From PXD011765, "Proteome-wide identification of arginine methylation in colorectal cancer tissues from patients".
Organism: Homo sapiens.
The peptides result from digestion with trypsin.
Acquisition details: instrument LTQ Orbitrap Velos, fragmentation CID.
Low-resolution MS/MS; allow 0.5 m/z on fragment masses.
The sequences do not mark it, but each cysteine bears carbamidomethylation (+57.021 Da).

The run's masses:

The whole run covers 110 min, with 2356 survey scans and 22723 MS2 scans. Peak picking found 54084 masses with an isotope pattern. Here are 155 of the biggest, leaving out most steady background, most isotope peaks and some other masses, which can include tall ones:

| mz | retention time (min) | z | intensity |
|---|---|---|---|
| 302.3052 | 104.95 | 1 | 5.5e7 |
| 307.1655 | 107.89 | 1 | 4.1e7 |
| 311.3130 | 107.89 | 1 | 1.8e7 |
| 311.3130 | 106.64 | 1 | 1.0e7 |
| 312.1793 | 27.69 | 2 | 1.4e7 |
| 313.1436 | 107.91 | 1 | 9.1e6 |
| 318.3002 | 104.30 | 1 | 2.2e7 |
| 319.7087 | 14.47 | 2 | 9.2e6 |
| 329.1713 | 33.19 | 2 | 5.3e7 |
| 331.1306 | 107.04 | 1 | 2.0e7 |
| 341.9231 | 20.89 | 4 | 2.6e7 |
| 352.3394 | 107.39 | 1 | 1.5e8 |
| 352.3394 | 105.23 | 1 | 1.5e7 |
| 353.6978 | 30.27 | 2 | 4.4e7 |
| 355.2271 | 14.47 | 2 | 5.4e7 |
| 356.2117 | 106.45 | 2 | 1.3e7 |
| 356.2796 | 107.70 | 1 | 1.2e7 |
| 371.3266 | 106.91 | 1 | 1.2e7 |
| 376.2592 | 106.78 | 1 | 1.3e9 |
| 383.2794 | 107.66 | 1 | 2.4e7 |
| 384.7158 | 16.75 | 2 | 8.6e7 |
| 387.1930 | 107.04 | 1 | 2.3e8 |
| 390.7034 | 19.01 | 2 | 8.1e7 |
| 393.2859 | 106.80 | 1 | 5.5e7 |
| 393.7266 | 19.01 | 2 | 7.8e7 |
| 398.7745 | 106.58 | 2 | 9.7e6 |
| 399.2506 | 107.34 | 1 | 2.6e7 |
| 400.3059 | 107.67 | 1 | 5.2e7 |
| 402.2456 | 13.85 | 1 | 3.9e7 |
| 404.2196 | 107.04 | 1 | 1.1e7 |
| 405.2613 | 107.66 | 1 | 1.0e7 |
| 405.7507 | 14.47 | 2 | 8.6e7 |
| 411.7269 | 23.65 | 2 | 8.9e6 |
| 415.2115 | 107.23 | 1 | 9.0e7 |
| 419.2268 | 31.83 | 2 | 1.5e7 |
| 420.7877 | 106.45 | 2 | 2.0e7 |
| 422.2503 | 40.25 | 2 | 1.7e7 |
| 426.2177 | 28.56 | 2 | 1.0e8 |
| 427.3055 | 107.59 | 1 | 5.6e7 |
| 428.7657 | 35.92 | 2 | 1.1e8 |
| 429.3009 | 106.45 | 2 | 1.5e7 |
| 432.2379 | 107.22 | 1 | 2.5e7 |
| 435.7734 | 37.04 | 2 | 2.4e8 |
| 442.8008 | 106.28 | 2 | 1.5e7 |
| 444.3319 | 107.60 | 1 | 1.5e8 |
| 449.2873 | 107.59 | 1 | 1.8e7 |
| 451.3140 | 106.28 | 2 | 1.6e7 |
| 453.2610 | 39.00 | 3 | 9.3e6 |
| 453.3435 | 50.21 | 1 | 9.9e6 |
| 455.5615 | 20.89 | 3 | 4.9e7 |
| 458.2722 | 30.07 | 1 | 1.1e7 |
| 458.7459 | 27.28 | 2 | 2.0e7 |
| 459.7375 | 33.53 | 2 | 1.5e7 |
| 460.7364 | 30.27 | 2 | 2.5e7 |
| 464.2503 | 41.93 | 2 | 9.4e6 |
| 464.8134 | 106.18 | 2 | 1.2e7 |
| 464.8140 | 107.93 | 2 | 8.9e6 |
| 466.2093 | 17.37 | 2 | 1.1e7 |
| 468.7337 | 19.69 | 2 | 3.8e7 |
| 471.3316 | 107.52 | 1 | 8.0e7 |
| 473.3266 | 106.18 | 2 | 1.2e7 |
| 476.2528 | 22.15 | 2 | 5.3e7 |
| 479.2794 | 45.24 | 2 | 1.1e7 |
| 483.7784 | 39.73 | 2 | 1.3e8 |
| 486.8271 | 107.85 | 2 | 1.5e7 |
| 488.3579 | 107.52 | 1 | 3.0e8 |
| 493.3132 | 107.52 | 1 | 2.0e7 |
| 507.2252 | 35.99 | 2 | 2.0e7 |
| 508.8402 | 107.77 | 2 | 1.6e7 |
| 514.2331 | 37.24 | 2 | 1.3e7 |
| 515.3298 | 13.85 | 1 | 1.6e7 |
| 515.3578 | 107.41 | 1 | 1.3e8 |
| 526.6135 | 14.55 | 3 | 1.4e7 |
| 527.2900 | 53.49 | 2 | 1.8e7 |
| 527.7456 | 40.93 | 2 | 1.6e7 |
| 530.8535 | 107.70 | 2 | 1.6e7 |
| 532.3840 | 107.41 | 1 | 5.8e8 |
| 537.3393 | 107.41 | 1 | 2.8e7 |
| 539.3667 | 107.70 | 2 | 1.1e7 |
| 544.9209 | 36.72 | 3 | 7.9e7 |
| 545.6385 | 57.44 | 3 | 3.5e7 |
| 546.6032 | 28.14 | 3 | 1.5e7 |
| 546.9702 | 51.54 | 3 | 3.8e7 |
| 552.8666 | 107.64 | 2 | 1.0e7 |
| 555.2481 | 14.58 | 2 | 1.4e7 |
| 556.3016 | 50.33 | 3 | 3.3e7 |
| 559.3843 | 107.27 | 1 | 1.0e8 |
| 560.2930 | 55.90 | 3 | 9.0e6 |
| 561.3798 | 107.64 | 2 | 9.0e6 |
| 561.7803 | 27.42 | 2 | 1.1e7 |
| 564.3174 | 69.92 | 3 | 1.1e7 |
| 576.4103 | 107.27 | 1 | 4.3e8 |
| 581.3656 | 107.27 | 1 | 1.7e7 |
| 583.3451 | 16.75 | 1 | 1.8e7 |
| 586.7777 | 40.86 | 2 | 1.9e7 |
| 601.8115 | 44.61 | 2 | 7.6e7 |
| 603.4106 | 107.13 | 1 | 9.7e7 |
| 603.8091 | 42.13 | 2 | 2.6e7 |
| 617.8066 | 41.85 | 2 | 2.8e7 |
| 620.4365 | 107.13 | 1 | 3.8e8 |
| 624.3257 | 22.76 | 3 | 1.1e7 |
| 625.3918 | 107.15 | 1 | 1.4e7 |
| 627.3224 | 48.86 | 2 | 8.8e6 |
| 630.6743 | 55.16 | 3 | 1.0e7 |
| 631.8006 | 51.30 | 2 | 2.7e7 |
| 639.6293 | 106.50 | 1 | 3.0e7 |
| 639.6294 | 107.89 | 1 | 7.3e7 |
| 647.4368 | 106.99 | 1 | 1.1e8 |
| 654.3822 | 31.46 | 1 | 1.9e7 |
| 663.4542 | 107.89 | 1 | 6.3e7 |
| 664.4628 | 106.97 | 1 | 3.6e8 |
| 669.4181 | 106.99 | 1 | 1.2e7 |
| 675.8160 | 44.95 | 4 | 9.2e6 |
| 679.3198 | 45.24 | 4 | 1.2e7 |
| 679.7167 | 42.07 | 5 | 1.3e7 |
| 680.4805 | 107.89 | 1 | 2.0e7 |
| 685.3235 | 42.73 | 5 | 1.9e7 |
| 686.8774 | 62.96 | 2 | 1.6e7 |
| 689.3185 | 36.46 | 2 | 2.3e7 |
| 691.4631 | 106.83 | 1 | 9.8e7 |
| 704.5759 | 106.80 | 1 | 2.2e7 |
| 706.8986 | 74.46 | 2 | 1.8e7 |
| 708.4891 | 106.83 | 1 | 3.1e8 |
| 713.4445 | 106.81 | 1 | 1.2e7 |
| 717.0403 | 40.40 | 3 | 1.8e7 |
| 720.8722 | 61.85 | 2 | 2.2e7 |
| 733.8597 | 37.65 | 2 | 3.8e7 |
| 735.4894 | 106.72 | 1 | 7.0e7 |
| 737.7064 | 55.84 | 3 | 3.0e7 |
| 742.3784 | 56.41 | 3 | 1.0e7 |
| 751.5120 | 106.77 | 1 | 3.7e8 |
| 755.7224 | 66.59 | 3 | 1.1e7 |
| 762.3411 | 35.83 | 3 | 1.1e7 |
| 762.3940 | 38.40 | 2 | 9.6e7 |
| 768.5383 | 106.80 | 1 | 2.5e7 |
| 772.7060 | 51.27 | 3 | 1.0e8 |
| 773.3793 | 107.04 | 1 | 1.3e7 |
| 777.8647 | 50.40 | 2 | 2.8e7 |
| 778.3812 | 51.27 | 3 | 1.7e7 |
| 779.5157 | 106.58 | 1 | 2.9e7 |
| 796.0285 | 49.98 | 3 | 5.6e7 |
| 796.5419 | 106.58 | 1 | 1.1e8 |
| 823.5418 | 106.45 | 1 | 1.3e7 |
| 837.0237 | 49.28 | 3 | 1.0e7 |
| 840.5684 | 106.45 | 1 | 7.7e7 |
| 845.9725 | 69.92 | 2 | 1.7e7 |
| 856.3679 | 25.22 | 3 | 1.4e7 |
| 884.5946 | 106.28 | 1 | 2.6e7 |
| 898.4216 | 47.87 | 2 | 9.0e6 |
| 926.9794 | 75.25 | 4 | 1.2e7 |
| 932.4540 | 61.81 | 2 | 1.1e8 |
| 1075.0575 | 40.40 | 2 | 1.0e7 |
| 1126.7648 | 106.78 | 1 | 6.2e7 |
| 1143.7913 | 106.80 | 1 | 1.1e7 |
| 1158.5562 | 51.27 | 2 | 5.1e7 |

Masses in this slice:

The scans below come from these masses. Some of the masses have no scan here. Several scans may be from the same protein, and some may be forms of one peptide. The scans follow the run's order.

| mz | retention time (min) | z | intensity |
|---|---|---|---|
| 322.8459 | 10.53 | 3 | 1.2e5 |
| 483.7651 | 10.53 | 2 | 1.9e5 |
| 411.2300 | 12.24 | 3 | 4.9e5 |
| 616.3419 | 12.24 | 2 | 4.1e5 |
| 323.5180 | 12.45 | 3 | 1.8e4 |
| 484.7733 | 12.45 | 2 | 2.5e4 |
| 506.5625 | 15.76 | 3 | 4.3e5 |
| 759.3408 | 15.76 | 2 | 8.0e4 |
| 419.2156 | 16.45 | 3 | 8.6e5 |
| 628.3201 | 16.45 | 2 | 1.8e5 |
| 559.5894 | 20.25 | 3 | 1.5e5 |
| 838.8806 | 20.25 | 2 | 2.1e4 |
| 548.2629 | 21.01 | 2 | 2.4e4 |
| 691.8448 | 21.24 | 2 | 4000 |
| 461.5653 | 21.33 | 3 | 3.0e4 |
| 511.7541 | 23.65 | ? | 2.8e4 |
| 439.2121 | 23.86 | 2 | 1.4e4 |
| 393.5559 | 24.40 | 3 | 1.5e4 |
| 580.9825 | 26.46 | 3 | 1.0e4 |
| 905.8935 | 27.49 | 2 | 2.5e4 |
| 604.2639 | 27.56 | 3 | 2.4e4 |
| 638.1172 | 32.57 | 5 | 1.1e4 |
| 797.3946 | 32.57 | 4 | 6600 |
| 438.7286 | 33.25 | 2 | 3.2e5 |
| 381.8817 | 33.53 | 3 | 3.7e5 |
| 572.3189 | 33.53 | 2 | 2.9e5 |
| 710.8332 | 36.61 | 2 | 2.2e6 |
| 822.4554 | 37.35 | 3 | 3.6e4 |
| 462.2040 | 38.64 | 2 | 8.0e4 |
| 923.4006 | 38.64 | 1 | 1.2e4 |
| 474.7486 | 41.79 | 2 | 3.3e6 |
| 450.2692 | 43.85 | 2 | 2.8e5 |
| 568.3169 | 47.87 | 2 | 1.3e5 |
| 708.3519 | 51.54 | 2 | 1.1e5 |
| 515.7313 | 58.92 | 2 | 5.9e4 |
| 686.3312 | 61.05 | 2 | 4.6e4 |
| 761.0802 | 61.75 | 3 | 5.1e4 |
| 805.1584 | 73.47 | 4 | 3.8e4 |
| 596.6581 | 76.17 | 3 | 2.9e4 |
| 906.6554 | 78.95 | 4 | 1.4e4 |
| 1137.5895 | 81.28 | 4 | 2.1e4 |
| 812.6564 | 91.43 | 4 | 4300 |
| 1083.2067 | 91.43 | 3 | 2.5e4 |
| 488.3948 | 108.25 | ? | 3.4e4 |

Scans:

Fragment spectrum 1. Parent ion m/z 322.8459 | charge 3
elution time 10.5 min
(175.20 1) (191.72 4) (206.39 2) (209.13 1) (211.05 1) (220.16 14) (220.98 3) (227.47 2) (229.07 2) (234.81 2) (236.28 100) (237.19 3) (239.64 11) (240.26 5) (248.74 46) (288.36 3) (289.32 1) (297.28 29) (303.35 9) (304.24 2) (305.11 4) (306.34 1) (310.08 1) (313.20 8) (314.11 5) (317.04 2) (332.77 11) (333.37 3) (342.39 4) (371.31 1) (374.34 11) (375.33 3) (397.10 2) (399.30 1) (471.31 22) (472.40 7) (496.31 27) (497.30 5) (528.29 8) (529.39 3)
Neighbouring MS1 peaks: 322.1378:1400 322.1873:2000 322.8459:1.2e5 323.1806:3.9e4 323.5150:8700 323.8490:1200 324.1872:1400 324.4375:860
Matches:
#1 GR(me)GGPGPAQR (high, 99%)
Source protein: pre-mRNA 3' end processing protein WDR33 (WDR33, Q9C0J8)
Peak labels:
ion	m/z
y4++	236.28
b6++	248.74
b7++	297.28
b6	496.31
y4	471.31
b5++	220.16
b6-H2O++	239.64
b8++	332.77
y3	374.34
y2	303.35
y5	528.29
y6++	313.20
y4 isotope	472.40
b6 isotope	497.30
y5 isotope	529.39
y3 isotope	375.33

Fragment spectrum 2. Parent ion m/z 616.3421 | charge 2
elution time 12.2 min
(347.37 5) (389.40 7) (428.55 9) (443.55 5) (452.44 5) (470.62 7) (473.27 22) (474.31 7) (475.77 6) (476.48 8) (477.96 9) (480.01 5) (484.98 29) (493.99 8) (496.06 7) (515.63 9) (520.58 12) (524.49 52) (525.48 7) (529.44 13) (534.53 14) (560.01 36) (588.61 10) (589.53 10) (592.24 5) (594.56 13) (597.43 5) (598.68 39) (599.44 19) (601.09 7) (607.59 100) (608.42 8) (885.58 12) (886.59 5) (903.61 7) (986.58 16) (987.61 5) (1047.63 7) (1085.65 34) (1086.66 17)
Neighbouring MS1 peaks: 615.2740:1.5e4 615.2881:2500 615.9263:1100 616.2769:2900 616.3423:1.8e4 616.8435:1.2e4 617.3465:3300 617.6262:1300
Matches:
#1 LAGSSGR(me)GGQTVK (high, 99%)
Source protein: Plakophilin-2 (PKP2, Q99959)
Peak labels:
ion	m/z
p-H2O++	607.59
y11++	524.49
y12++	560.01
b12	1085.65
b6	473.27
b12 isotope	1086.66
b11	986.58
b10 or y9-H2O	885.58
y6	589.53
y10++	496.06
b6 isotope	474.31
y11	1047.63
y9	903.61
y3	347.37
b11 isotope	987.61
y9++	452.44

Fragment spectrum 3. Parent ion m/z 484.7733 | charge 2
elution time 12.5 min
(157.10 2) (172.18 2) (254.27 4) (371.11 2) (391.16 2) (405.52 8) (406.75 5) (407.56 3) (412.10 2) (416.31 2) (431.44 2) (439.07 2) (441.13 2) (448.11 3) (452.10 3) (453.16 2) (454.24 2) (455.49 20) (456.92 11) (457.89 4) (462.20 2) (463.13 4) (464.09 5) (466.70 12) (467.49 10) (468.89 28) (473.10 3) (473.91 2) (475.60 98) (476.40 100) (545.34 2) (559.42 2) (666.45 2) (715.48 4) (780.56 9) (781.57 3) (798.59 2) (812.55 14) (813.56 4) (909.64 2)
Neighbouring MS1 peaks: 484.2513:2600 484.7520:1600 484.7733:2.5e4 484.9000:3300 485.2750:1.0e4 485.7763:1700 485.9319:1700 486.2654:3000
Matches:
#1 RPGVGAGAGGR(me) (high, 99%)
Source protein: Transmembrane protein 214 (TMEM214, Q6NUQ4)
Peak labels:
ion	m/z
p-H2O++	475.60
y10	812.55
b10	780.56
y10 isotope	813.56
y9	715.48
b2	254.27
b10 isotope	781.57
b8	666.45
y1-NH3	172.18

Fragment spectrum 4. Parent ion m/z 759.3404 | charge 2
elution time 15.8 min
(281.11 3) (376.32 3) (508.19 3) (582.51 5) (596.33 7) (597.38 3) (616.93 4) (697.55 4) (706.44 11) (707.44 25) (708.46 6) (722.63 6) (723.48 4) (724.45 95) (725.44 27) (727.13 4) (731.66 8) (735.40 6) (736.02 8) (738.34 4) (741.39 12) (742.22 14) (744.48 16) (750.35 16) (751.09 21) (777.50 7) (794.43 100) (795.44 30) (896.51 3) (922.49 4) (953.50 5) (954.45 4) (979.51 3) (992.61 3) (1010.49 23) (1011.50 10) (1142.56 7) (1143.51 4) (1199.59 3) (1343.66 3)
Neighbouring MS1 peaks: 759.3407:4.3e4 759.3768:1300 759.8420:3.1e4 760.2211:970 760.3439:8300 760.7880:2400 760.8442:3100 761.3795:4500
Matches:
#1 SYSR(me)GGGDQGYGSGR (high, 99%)
Source protein: RNA-binding protein 3 (RBM3, P98179)
Peak labels:
ion	m/z
b8	794.43
y7	724.45
b8 isotope	795.44
y7 isotope	725.44
y11	1010.49
p-H2O++	750.35
y7-H2O	706.44
y11 isotope	1011.50
y6	596.33
b8-NH3	777.50
b11	1142.56
y10	953.50
b11 isotope	1143.51
b9	922.49
y10 isotope	954.45
b4	508.19
b10	979.51
y4	376.32
y11-H2O	992.61
y6 isotope	597.38
b14	1343.66
b12	1199.59
y9	896.51

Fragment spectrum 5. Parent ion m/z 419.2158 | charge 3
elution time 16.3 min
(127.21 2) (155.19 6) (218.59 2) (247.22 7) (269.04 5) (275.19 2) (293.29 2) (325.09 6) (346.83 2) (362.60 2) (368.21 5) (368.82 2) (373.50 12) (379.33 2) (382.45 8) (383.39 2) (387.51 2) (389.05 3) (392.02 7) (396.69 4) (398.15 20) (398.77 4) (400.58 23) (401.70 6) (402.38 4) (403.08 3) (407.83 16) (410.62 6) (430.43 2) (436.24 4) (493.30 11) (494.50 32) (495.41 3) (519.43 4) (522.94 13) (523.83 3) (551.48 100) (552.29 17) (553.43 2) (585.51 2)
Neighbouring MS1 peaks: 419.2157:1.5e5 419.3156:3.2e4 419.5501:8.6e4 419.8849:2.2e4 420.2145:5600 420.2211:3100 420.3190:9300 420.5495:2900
Matches:
#1 GPGGPR(me)GGLGGGM(ox)R (fairly high, 90%)
Source protein: Ras GTPase-activating protein-binding protein 1 (G3BP1, Q13283)
Peak labels:
ion	m/z
y12++	551.48
y10++	494.50
y13+++	400.58
y11++	522.94
b9-H2O++	373.50
y5	493.30
b9++	382.45
b2	155.19
y4	436.24
a2	127.21
y3	379.33

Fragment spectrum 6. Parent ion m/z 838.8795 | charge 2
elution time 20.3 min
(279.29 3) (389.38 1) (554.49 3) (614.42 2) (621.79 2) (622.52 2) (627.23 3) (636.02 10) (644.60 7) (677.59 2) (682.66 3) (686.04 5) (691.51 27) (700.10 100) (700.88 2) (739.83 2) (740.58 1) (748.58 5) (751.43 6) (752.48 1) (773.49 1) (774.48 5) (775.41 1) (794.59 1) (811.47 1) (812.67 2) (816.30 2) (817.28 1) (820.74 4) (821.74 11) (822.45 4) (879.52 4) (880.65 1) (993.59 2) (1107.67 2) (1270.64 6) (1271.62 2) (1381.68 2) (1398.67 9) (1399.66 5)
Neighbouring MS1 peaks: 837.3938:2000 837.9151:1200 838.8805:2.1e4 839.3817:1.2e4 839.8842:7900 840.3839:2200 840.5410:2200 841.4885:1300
Matches:
#1 ASR(me)GGGNHQNNYQPY (high, 99%)
Source protein: Heterogeneous nuclear ribonucleoprotein D-like (HNRNPDL, O14979)
Peak labels:
ion	m/z
b13++	700.10
b12++	636.02
b13	1398.67
b12	1270.64
b8	751.43
b14++	748.58
b13 isotope	1399.66
b9	879.52
y2	279.29
b11++	554.49
b10	993.59
b7	614.42
b12 isotope	1271.62
b11	1107.67
b13-NH3	1381.68
b8 isotope	752.48
b9 isotope	880.65

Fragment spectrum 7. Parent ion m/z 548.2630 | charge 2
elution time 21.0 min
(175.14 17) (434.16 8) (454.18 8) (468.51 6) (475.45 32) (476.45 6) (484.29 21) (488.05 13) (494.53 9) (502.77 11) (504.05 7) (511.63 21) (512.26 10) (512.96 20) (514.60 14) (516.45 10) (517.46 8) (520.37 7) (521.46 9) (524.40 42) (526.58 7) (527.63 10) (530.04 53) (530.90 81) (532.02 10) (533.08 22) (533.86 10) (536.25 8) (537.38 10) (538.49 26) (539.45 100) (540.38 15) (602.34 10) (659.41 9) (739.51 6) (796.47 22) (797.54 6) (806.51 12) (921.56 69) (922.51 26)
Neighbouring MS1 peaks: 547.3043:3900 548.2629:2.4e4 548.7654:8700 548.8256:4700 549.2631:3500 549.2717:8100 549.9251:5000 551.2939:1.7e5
Matches:
#1 (ac)-SR(me)GSSAGFDR (high, 99%)
Source protein: Proteasome subunit alpha type-6 (PSMA6, P60900)
Peak labels:
ion	m/z
p-H2O++	539.45
b9	921.56
b9 isotope	922.51
y8	796.47
y1	175.14
b8	806.51
b6	602.34
y4	494.53
b7	659.41
y8 isotope	797.54
y7	739.51

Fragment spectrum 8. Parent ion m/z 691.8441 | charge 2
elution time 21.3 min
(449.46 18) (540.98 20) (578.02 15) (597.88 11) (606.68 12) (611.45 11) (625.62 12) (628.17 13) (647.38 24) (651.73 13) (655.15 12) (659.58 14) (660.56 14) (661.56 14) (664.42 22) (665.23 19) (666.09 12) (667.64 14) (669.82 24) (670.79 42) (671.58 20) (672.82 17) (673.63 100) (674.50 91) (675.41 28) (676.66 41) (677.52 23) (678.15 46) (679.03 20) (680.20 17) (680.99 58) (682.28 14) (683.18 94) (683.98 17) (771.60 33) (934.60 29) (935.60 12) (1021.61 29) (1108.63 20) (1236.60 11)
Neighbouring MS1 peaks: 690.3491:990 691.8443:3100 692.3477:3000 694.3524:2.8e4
Matches:
#1 WGR(me)GTAQYSSQK (fairly high, 90%)
Source protein: Plakophilin-2 (PKP2, Q99959)
Peak labels:
ion	m/z
p-H2O++	683.18
b7	771.60
b8	934.60
b9	1021.61
b10	1108.63
y4	449.46
b8 isotope	935.60
b11	1236.60

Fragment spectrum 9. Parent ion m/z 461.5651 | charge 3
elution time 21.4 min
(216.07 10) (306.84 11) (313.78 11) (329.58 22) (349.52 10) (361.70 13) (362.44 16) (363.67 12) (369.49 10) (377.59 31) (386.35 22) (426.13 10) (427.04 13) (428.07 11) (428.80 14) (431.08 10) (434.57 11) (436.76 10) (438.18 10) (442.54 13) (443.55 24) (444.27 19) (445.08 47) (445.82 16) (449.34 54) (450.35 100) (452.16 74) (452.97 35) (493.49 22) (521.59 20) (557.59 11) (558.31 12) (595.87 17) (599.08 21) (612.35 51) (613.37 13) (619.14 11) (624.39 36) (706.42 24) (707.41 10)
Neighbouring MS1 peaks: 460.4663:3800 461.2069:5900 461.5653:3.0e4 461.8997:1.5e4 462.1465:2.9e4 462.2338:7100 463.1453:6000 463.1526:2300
Matches:
#1 WGR(me)GTAQYSSQK (fairly high, 90%)
Source protein: Plakophilin-2 (PKP2, Q99959)
Peak labels:
ion	m/z
y4	449.34
y5	612.35
b7++ or a3	386.35
y11++	599.08
y3 or y6-NH3++	362.44
y5 isotope	613.37
b11++	619.14
y5++	306.84

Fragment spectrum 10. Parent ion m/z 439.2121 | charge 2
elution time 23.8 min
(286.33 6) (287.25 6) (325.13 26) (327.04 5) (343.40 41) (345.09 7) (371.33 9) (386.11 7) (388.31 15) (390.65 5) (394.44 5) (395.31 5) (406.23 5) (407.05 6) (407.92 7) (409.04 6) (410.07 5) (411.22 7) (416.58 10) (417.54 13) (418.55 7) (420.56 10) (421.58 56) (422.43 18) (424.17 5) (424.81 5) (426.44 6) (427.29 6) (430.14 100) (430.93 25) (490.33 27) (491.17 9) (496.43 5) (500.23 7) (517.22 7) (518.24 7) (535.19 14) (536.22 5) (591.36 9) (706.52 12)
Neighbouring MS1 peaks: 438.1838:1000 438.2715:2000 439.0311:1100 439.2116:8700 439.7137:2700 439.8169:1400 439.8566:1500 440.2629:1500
Matches:
#1 GNDTFGPR(me) (high, 99%)
Source protein: A-kinase anchor protein 8-like (AKAP8L, Q9ULX6)
Peak labels:
ion	m/z
p-H2O++	430.14
y3	343.40
y4	490.33
b4	388.31
b5	535.19
y6	706.52
y5	591.36
b4-NH3	371.33
y4 isotope	491.17
b3	287.25
y2	286.33
b5 isotope	536.22

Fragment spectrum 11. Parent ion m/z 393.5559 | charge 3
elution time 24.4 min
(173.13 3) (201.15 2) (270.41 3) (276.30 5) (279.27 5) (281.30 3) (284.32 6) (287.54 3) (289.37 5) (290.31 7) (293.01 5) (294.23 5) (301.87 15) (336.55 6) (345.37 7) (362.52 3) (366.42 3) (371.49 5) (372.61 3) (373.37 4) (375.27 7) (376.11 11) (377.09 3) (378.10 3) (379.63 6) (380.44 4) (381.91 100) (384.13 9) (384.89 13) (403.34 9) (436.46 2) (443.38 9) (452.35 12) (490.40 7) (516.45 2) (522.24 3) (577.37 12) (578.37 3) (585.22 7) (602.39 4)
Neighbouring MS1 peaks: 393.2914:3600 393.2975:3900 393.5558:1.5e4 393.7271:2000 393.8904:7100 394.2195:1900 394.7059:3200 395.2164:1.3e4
Matches:
#1 FKPTQSSLTR(me) (high, 99%)
Source protein: Zinc finger protein 638 (ZNF638, Q14966)
Peak labels:
ion	m/z
b5++	301.87
y5	577.37
y8++	452.35
y8-H2O++	443.38
y3	403.34
y4	490.40
y2	290.31
y5++	289.37
b2	276.30
b5	602.39
b3	373.37
y5 isotope	578.37
y9++	516.45

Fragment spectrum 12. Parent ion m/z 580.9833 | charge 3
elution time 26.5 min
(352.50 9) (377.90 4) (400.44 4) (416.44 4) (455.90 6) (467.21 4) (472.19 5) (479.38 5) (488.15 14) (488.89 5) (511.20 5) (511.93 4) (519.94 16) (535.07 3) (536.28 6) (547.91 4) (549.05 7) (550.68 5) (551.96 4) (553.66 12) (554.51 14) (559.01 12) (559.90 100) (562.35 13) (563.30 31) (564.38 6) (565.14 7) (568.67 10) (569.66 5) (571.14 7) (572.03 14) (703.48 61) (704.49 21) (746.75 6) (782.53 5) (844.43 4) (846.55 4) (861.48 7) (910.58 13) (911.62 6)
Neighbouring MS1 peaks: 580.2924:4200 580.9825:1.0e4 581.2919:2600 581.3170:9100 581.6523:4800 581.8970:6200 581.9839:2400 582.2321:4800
Matches:
#1 GPPR(me)GGM(ox)VQKPGFGVGR(me) (very low, 35%)
#2 none of these (medium, 65%)
Source protein: Ras GTPase-activating protein-binding protein 1 (G3BP1, Q13283), if the peptide is right
Peak labels:
ion	m/z
y7	703.48
y7 isotope	704.49
b10++	519.94
b9	910.58
y16+++	562.35
b11++	568.67
y7++	352.50
b9++	455.90
b6	536.28
b9 isotope	911.62
b8	782.53
b5	479.38
y8++	416.44

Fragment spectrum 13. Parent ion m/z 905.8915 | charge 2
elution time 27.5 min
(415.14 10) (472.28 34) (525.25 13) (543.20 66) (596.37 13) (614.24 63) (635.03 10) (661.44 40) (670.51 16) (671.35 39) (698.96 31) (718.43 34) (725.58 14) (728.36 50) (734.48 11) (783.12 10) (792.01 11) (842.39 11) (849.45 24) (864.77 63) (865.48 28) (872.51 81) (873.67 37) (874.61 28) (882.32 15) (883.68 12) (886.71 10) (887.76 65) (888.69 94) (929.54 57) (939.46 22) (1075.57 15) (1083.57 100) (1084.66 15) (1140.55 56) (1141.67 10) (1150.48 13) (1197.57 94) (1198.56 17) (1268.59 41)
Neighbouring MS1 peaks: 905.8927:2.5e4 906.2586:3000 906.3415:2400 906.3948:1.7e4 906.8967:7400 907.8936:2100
Matches:
#1 (ac)-ADDAGAAGGPGGPGGPGM(ox)GNR(me) (high, 98%)
Source protein: Small ribosomal subunit protein uS5 (RPS2, P15880)
Peak labels:
ion	m/z
y12	1083.57
y14	1197.57
y9	872.51
b6	543.20
b7	614.24
y10	929.54
y13	1140.55
b9	728.36
y15	1268.59
y6	661.44
b8	671.35
y9 isotope	873.67
y7	718.43
b5	472.28
y17++	698.96
y20++	849.45
b12	939.46
y14 isotope	1198.56
y16++	670.51
b11	882.32
b14-H2O	1075.57
y12 isotope	1084.66
b15	1150.48
b7-H2O	596.37
b6-H2O	525.25
y18++	734.48
y19++	792.01
y15++	635.03
y13 isotope	1141.67
b4	415.14
y19-H2O++	783.12

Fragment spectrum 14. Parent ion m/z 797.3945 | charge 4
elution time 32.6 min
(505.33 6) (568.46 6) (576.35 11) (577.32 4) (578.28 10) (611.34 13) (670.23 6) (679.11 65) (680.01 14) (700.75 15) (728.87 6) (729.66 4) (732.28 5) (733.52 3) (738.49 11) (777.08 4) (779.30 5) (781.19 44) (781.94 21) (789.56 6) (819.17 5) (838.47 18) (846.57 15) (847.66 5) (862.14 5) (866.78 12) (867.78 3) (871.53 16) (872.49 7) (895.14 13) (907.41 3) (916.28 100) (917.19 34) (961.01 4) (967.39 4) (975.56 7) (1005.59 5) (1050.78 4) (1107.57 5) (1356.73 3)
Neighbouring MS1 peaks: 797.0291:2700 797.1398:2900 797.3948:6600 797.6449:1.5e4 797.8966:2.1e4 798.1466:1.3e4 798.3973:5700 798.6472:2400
Matches:
#1 GGVAGR(me)GGFAQGGHSQGHVVPGGGLEGGGVASQDR (fairly high, 90%)
Source protein: Scaffold attachment factor B2 (SAFB2, Q14151)
Peak labels:
ion	m/z
b20++	916.28
y15++	679.11
b26+++	781.19
y25+++	781.94
b30+++	871.53
b24+++	700.75
y9 or y18++	846.57
b31+++	895.14
b20+++	611.34
b19++	866.78
y5	576.35
b25+++	738.49
y10	975.56
y8	789.56
y4	505.33
y5 isotope	577.32
y15	1356.73

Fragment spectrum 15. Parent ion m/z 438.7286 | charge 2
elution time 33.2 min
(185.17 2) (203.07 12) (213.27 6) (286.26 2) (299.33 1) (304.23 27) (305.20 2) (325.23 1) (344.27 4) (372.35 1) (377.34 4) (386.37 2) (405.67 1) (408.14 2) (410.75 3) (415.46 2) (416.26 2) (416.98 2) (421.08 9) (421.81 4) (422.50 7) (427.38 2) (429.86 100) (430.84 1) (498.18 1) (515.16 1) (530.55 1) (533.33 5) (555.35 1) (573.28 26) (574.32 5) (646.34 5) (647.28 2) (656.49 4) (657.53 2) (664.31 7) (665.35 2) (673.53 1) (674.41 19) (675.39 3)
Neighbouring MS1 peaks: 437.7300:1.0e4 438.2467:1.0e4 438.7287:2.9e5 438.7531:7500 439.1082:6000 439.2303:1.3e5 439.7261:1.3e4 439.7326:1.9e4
Matches:
#1 IVMTQTPS (low, 50%)
#2 LVMTQTPS (low, 50%)
The sequence fits with Ile and with Leu.
Peak labels (first sequence):
ion	m/z
p-H2O++	429.86
y3	304.23
b5	573.28
b6	674.41
y2	203.07
y6	664.31
b2	213.27
y5	533.33
b5 isotope	574.32
y6-H2O	646.34
b3	344.27
b6-H2O	656.49
b6 isotope	675.39
y6 isotope	665.35
b6-H2O isotope	657.53

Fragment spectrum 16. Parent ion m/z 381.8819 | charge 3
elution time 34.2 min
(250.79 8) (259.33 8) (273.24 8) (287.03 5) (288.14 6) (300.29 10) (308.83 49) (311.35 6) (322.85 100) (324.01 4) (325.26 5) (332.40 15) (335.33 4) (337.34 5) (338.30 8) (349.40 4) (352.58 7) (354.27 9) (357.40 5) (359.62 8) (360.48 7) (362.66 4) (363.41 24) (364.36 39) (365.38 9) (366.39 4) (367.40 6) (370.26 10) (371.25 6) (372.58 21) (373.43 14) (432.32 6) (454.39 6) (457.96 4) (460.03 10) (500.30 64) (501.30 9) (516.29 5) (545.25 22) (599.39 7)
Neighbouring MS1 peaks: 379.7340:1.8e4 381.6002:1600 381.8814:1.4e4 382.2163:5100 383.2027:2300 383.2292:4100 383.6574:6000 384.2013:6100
Matches:
#1 R(me)GGM(ox)IVDPLR (fairly high, 85%)
#2 none of these (very low, 15%)
Source protein: Proteasome inhibitor PI31 subunit (PSMF1, Q92530)
Peak labels:
ion	m/z
b6++	322.85
y4	500.30
b5	545.25
y5++	300.29
y4 isotope	501.30
y5	599.39
b4	432.32
y2	288.14

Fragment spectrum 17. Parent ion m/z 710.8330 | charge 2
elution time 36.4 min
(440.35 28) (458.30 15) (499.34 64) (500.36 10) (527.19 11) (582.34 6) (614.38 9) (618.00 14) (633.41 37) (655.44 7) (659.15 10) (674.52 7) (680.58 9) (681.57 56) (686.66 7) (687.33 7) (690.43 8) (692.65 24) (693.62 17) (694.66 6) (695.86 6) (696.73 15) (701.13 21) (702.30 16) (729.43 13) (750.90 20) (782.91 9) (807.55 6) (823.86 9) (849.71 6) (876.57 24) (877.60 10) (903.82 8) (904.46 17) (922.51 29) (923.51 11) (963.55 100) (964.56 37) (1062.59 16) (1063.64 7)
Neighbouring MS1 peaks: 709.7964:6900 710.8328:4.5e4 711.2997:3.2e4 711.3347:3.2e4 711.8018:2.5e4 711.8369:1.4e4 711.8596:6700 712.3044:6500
Matches:
#1 GEATVSFDDPPSAK (high, 99%)
Source protein: TATA-binding protein-associated factor 2N (TAF15, Q92804) (or a close relative)
Peak labels:
ion	m/z
y9	963.55
y5	499.34
y9 isotope	964.56
b9	922.51
b5-H2O	440.35
y8	876.57
b9-H2O	904.46
y10	1062.59
b5	458.30
y12++	618.00
y7	729.43
b9 isotope	923.51
y8 isotope	877.60
y5 isotope	500.36
y6	614.38
y10 isotope	1063.64
b7-H2O	674.52
y11++	582.34
b8	807.55

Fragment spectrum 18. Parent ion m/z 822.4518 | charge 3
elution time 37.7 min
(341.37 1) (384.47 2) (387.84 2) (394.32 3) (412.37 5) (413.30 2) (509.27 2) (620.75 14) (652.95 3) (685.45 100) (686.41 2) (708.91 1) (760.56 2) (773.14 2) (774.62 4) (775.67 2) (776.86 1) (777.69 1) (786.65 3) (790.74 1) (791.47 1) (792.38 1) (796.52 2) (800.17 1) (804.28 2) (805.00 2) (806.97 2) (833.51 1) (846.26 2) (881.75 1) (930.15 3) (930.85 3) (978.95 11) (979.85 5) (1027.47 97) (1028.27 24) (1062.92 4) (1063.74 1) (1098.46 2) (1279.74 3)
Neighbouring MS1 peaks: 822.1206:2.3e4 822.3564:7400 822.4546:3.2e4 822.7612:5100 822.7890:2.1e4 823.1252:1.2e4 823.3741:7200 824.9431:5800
Matches:
#1 APTAAPPPPPPSRPSVAVPPPPPN(deam)R (medium, 65%)
#2 none of these (very low, 35%)
Source protein: Actin nucleation-promoting factor WASL (WASL, O00401), if the peptide is right
Peak labels:
ion	m/z
y20+++ or b8-H2O	685.45
y20++	1027.47
y18+++	620.75
y19++	978.95
b5	412.37
y21++	1062.92
b5-H2O	394.32
y18++	930.85
b18++	846.26
b5 isotope	413.30

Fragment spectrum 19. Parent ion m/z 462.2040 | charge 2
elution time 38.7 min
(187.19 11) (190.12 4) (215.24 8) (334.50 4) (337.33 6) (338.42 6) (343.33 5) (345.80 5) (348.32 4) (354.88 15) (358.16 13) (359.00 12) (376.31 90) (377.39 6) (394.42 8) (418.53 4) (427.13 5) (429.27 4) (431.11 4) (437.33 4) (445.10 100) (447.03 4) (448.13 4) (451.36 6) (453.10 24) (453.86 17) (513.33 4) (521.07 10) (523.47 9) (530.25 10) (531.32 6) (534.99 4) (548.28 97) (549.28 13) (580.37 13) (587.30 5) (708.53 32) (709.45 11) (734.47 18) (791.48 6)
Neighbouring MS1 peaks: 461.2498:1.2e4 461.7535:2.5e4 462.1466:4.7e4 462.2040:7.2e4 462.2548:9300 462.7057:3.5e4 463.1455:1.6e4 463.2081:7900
Matches:
#1 FGGNPGGFGN (high, 99%)
Source protein: TAR DNA-binding protein 43 (TARDBP, Q13148)
Peak labels:
ion	m/z
y6	548.28
b4	376.31
p-H2O++	453.10
b8	734.47
b4-H2O	358.16
y6 isotope	549.28
b2-H2O	187.19
b6	530.25
y4	394.42
y3	337.33
b4 isotope	377.39
b9	791.48
y5	451.36
b7	587.30
a4	348.32
b6-NH3	513.33
y2	190.12

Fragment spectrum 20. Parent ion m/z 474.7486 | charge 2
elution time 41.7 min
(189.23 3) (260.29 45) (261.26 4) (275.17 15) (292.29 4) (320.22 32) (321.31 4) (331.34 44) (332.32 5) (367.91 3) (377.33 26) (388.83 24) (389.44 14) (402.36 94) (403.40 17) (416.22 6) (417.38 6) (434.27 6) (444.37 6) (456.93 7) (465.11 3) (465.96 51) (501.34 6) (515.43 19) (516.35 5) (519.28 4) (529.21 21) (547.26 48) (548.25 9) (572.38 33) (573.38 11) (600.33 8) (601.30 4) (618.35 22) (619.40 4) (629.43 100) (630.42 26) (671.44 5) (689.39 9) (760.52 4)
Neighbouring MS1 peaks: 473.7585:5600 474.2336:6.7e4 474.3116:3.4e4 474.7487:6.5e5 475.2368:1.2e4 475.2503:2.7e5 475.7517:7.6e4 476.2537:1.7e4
Matches:
#1 DGFGGLAAAR(me) (high, 99%)
Source protein: Far upstream element-binding protein 3 (FUBP3, Q96I24)
Peak labels:
ion	m/z
y7	629.43
y4	402.36
p-H2O++	465.96
b6	547.26
y2	260.29
y3	331.34
y6	572.38
b3	320.22
b4	377.33
y7 isotope	630.42
y8++	388.83
b7	618.35
y5	515.43
y4 isotope	403.40
y6 isotope	573.38
b8	689.39
b6 isotope	548.25
b7-H2O	600.33
b5-H2O	416.22
b5	434.27
y5 isotope	516.35
b8-H2O	671.44
b7 isotope	619.40
b9	760.52
a3	292.29
b7-H2O isotope	601.30
y1	189.23

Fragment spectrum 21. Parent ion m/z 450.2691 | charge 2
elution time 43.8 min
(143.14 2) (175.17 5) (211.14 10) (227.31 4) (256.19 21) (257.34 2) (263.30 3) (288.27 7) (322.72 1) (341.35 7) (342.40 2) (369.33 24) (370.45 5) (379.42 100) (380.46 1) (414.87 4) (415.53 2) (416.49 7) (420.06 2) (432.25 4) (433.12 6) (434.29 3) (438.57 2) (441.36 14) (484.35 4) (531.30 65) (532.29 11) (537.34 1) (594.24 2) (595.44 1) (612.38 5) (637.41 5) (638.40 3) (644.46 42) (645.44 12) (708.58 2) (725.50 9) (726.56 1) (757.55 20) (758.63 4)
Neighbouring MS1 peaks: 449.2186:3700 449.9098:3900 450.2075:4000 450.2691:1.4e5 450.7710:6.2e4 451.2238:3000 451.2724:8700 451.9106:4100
Matches:
#1 AALLDQIR (high, 99%)
Source protein: Actin nucleation-promoting factor WASL (WASL, O00401)
Peak labels:
ion	m/z
y6++	379.42
y4	531.30
y5	644.46
b4	369.33
b3	256.19
y6	757.55
p-H2O++	441.36
y5 isotope	645.44
y4 isotope	532.29
b7	725.50
a4	341.35
y2	288.27
b6	612.38
y1	175.17
b4 isotope	370.45
y6 isotope	758.63
b5	484.35
y7++	414.87
b2	143.14
b7 isotope	726.56

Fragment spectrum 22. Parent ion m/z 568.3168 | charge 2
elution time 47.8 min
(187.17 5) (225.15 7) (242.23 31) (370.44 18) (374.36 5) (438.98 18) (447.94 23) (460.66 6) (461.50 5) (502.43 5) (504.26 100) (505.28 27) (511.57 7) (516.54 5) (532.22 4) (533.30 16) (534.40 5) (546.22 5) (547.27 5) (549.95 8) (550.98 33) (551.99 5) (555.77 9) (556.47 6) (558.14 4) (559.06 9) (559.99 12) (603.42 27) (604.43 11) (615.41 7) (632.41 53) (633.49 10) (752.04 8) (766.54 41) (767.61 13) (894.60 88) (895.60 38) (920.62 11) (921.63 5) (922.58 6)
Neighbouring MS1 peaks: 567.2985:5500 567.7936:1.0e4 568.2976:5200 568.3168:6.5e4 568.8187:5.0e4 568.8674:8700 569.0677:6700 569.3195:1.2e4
Matches:
#1 LQQYVPFAR(me) (high, 99%)
Source protein: Pleckstrin homology domain-containing family G member 6 (PLEKHG6, Q3KR16)
Peak labels:
ion	m/z
y4	504.26
y7	894.60
b5	632.41
y6	766.54
y7 isotope	895.60
b2	242.23
y5	603.42
y4 isotope	505.28
y7++	447.94
b3	370.44
b4	533.30
y6 isotope	767.61
y5 isotope	604.43
b5 isotope	633.49
b2-NH3	225.15
b5-NH3	615.41
b4 isotope	534.40

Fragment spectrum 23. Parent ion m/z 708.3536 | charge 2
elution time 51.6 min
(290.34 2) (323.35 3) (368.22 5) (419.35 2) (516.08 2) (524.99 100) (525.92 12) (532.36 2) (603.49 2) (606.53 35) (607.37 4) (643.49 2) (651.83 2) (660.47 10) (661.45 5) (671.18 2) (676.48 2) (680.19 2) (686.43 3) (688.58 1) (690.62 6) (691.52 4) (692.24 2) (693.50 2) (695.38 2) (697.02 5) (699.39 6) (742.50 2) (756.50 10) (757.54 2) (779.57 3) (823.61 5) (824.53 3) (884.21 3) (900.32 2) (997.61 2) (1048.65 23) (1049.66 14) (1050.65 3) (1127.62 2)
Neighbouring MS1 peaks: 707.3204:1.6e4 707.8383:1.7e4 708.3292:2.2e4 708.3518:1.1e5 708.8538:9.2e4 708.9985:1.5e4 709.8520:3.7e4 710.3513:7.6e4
Matches:
#1 GFYPQYGALETR(me) (high, 98%)
Source protein: KN motif and ankyrin repeat domain-containing protein 2 (KANK2, Q63ZY3)
Peak labels:
ion	m/z
y9++	524.99
y10++	606.53
y9	1048.65
y9 isotope	1049.66
y6	660.47
b6	756.50
p-H2O++	699.39
y6 isotope	661.45
y7	823.61
b3	368.22
y7 isotope	824.53
y4	532.36
b6 isotope	757.54
y2	290.34
y6-NH3	643.49
y3	419.35
b9	997.61
y5	603.49

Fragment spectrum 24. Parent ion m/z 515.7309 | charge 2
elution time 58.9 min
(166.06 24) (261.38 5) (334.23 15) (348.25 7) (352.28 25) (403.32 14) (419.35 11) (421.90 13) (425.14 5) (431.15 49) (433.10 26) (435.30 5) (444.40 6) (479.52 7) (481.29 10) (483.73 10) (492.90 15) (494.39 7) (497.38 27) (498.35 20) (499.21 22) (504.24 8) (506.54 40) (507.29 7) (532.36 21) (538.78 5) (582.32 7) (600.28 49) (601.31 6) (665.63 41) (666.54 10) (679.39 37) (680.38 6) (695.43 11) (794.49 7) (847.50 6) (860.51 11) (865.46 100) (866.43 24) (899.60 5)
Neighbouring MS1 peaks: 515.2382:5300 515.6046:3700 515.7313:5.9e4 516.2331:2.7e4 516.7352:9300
Matches:
#1 GLPYTM(ox)DAF (high, 99%)
Source protein: RNA-binding protein Musashi homolog 2 (MSI2, Q96DH6)
Peak labels:
ion	m/z
b8	865.46
b4	431.15
y5	600.28
p-H2O++	506.54
b6	679.39
y3	352.28
y1	166.06
b8 isotope	866.43
y4	499.21
b5	532.36
y3-H2O	334.23
a4	403.32
y7	860.51
y4-H2O	481.29
b7	794.49
y5-H2O	582.32
b6 isotope	680.38
b8-H2O	847.50
y5 isotope	601.31

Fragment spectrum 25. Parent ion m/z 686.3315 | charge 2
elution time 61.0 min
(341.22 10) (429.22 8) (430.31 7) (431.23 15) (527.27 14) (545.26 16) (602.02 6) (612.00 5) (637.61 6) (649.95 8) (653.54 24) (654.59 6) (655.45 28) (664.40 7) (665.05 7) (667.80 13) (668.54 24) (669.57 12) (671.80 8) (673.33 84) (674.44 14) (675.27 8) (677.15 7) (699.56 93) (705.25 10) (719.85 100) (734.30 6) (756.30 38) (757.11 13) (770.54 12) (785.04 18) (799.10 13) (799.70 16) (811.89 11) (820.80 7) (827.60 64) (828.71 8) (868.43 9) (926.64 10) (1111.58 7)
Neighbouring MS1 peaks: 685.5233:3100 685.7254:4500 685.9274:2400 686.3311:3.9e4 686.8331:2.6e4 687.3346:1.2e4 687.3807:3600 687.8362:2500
Matches:
#1 GDWSVGAPGGVQEI (high, 99%)
Source protein: Far upstream element-binding protein 3 (FUBP3, Q96I24)
Peak labels:
ion	m/z
y7	699.56
b7	673.33
y9	827.60
b7-H2O	655.45
b5 or y5	545.26
b7 isotope	674.44
b5-H2O	527.27
y8 or b8	770.54
y10	926.64
b3-H2O	341.22
y9 isotope	828.71
b4-NH3	429.22
b12	1111.58

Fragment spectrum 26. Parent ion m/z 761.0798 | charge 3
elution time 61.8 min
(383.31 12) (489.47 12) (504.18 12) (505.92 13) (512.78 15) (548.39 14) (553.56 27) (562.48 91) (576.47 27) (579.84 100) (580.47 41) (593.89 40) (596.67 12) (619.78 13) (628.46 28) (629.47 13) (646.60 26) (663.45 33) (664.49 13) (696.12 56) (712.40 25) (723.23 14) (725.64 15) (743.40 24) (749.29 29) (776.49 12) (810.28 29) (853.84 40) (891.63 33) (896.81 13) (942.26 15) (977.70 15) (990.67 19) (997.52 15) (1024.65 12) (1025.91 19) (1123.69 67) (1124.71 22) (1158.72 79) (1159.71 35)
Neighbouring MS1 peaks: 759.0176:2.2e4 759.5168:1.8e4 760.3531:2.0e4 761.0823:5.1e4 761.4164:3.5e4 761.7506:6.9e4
Matches:
#1 GLDLGGR(me)GGVQVPAVDISSSLGGR (high, 99%)
Source protein: Neuroblast differentiation-associated protein AHNAK (AHNAK, Q09666)
Peak labels:
ion	m/z
y12++	579.84
b12++	562.48
y12	1158.72
b12	1123.69
b15++	696.12
b18++	853.84
y12 isotope	1159.71
y7	663.45
y9	891.63
b17++	810.28
b12-H2O++	553.56
y6	576.47
b14++	646.60
y15++	743.40
b12 isotope	1124.71
b22++	1025.91
y10	990.67
b21++	997.52
y20++	942.26
y7 isotope	664.49
y5	489.47
y8	776.49
b11	1024.65

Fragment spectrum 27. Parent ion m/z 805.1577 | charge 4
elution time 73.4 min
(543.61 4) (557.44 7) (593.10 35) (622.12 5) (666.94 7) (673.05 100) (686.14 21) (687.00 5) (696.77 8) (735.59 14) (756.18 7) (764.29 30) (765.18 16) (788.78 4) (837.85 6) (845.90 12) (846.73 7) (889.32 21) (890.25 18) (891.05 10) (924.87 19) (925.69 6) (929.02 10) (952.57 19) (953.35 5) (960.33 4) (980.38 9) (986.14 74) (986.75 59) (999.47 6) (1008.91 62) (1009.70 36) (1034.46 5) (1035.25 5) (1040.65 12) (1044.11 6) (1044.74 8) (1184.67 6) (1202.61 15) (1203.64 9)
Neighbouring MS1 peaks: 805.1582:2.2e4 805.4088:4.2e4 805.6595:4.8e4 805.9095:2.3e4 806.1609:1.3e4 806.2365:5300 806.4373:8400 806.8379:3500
Matches:
#1 VYTADPYHALAPAASYGVGAVASLYR(me)GGYSR (fairly high, 90%)
#2 VYTADPYHALAPAASYGVGAVASLYRGGYSR(me) (very low, 10%)
These differ only in where the modification sits.
Source protein: RNA binding protein fox-1 homolog 2 (RBFOX2, O43251)
Peak labels (first sequence):
ion	m/z
y20+++	673.05
y29+++ or b29+++	986.14
y20++	1008.91
y17+++	593.10
y15++	764.29
b13++ or y13++	686.14
y17++	889.32
y18++ or b18++	924.87
y28+++ or b19++	952.57
b11	1202.61
y14++	735.59
y16++	845.90
b11 isotope	1203.64
y20-H2O++	999.47
b11-H2O	1184.67
y21++	1044.11
y11++	622.12
y19++	960.33

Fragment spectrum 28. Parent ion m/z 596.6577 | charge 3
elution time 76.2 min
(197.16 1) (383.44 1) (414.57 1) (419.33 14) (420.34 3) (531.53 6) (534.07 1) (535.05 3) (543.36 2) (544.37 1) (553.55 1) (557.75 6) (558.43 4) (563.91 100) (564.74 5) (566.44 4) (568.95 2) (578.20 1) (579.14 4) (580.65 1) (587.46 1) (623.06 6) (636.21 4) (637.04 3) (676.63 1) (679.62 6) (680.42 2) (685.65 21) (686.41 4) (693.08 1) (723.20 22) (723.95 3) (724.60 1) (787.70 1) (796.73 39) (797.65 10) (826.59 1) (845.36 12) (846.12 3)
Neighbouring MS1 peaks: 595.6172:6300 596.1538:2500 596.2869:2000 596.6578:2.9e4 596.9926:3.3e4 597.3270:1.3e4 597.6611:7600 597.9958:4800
Matches:
#1 VPFSLLR(me)GPSWDPFR (high, 99%)
Source protein: Heat shock protein beta-1 (HSPB1, P04792)
Peak labels:
ion	m/z
y14+++	563.91
y13++	796.73
y12++	723.20
b12++	685.65
y3	419.33
y14++	845.36
y13+++	531.53
y10++	623.06
y11++	679.62
y9++	566.44
y3 isotope	420.34
b10++	535.05

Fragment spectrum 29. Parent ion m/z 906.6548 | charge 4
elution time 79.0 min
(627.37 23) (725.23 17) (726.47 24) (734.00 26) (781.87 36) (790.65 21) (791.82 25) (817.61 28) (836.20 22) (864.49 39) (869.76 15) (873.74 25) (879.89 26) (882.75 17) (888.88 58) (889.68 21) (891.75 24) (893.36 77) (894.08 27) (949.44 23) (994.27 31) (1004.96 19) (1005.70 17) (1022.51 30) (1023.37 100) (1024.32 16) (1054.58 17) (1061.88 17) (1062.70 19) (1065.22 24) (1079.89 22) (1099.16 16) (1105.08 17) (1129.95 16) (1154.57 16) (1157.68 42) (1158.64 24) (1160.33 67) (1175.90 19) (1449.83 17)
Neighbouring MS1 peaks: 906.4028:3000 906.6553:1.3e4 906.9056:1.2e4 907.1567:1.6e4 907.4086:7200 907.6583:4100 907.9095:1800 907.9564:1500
Matches:
#1 TDADSESDNSDNNTIFVQGLGEGVSTDQVGEFFK selected as M+1 (low, 40%)
#2 TDADSESDN(deam)SDNNTIFVQGLGEGVSTDQVGEFFK (very low, 5%)
#3 none of these (low, 55%)
Source protein: TATA-binding protein-associated factor 2N (TAF15, Q92804), if the peptide is right
Peak labels (first sequence):
ion	m/z
y10	1157.68
b10 or y19++	1022.51
y10 isotope	1158.64
y6	726.47
y5	627.37
y18++	949.44
b20++	1062.70
y21++	1129.95

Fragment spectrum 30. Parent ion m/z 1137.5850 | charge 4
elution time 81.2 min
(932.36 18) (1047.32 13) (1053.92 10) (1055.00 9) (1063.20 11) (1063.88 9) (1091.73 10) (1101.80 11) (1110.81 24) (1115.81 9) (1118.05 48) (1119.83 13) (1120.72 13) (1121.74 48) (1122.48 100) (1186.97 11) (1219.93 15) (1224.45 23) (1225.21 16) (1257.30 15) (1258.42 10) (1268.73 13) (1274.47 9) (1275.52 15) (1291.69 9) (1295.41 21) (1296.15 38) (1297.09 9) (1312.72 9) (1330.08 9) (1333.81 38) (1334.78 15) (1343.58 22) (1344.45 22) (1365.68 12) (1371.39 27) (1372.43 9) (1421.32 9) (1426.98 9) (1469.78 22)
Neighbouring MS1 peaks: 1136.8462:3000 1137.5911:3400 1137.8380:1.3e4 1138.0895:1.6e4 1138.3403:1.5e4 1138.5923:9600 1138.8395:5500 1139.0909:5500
Matches: no confident match

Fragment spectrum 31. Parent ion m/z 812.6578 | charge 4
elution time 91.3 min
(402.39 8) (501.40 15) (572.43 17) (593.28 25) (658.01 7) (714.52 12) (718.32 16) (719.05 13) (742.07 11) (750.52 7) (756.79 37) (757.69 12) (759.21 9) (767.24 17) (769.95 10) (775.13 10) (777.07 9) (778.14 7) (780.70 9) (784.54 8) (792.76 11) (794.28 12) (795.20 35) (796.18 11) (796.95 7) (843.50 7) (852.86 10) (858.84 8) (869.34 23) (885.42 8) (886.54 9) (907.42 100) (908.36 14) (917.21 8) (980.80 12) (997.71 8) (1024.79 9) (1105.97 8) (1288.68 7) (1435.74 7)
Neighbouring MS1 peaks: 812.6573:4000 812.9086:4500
Matches:
#1 GYPGFAPSYGYQFPGFPAAAYGPVAAAAVAAAR(me) (fairly high, 90%)
Source protein: RNA-binding protein Musashi homolog 2 (MSI2, Q96DH6)
Peak labels:
ion	m/z
y20++	907.42
y17++	756.79
b6	593.28
b16++	869.34
y6	572.43
y5	501.40
y8	714.52
y21++	980.80
y19++	858.84
y4	402.39
b13	1435.74
b12	1288.68

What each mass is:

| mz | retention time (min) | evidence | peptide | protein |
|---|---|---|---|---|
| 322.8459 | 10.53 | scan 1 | GR(me)GGPGPAQR | WDR33 |
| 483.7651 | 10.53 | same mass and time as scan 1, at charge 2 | GR(me)GGPGPAQR | WDR33 |
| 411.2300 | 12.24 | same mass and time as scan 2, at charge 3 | LAGSSGR(me)GGQTVK | PKP2 |
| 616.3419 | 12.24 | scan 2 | LAGSSGR(me)GGQTVK | PKP2 |
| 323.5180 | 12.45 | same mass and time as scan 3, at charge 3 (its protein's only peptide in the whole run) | RPGVGAGAGGR(me) | TMEM214 (rests on one peptide) |
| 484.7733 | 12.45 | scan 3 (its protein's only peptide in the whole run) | RPGVGAGAGGR(me) | TMEM214 (rests on one peptide) |
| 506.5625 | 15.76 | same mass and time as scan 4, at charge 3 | SYSR(me)GGGDQGYGSGR | RBM3 |
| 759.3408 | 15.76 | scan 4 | SYSR(me)GGGDQGYGSGR | RBM3 |
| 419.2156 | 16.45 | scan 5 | GPGGPR(me)GGLGGGM(ox)R | G3BP1 |
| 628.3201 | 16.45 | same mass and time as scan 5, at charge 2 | GPGGPR(me)GGLGGGM(ox)R | G3BP1 |
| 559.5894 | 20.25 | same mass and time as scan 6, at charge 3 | ASR(me)GGGNHQNNYQPY | HNRNPDL |
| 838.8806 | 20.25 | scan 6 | ASR(me)GGGNHQNNYQPY | HNRNPDL |
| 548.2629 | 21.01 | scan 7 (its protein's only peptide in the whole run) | (ac)-SR(me)GSSAGFDR | PSMA6 (rests on one peptide) |
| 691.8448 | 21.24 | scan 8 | WGR(me)GTAQYSSQK | PKP2 |
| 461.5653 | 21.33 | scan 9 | WGR(me)GTAQYSSQK | PKP2 |
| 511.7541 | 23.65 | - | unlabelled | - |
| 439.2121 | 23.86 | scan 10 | GNDTFGPR(me) | AKAP8L |
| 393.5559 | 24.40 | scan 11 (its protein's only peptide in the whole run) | FKPTQSSLTR(me) | ZNF638 (rests on one peptide) |
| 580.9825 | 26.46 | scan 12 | GPPR(me)GGM(ox)VQKPGFGVGR(me) (only a guess) | G3BP1, if the peptide is right |
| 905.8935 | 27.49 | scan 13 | (ac)-ADDAGAAGGPGGPGGPGM(ox)GNR(me) | RPS2 |
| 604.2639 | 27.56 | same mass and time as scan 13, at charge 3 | (ac)-ADDAGAAGGPGGPGGPGM(ox)GNR(me) | RPS2 |
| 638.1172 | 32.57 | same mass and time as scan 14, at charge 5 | GGVAGR(me)GGFAQGGHSQGHVVPGGGLEGGGVASQDR | SAFB2 |
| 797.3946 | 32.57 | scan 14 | GGVAGR(me)GGFAQGGHSQGHVVPGGGLEGGGVASQDR | SAFB2 |
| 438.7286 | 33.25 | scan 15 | IVMTQTPS (I or L uncertain) | - |
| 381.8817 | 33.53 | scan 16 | R(me)GGM(ox)IVDPLR | PSMF1 |
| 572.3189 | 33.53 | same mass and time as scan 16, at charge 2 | R(me)GGM(ox)IVDPLR | PSMF1 |
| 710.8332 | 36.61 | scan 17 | GEATVSFDDPPSAK | TAF15 (or a close relative) |
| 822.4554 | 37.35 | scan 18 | APTAAPPPPPPSRPSVAVPPPPPN(deam)R (uncertain) | WASL, if the peptide is right |
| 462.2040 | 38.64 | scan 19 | FGGNPGGFGN | TARDBP |
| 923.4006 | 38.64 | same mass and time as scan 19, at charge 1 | FGGNPGGFGN | TARDBP |
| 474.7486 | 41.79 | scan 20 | DGFGGLAAAR(me) | FUBP3 |
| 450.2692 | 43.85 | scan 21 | AALLDQIR | WASL |
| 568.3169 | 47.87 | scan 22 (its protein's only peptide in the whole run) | LQQYVPFAR(me) | PLEKHG6 (rests on one peptide) |
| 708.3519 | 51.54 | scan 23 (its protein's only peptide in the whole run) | GFYPQYGALETR(me) | KANK2 (rests on one peptide) |
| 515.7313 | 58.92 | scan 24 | GLPYTM(ox)DAF | MSI2 |
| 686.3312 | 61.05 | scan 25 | GDWSVGAPGGVQEI | FUBP3 |
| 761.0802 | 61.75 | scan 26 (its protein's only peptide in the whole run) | GLDLGGR(me)GGVQVPAVDISSSLGGR | AHNAK (rests on one peptide) |
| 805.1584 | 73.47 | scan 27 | VYTADPYHALAPAASYGVGAVASLYR(me)GGYSR (site uncertain) | RBFOX2 |
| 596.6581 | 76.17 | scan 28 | VPFSLLR(me)GPSWDPFR | HSPB1 |
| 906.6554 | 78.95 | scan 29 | TDADSESDNSDNNTIFVQGLGEGVSTDQVGEFFK selected as M+1 (only a guess) | TAF15, if the peptide is right |
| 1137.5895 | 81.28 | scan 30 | unlabelled | - |
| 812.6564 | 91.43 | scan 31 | GYPGFAPSYGYQFPGFPAAAYGPVAAAAVAAAR(me) | MSI2 |
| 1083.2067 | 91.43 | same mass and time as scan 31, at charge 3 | GYPGFAPSYGYQFPGFPAAAYGPVAAAAVAAAR(me) | MSI2 |
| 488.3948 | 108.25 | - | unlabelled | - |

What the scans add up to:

- Scans 2, 8 and 9: 2 peptides of Plakophilin-2 (PKP2, Q99959). These scans cover residues 40-52 and 123-134 of its 881 residues.
- Scans 20 and 25: 2 peptides of Far upstream element-binding protein 3 (FUBP3, Q96I24). These scans cover residues 328-337 and 344-357 of its 572 residues.
- Scans 24 and 31: 2 peptides of RNA-binding protein Musashi homolog 2 (MSI2, Q96DH6). These scans cover residues 202-210 and 229-261 of its 328 residues.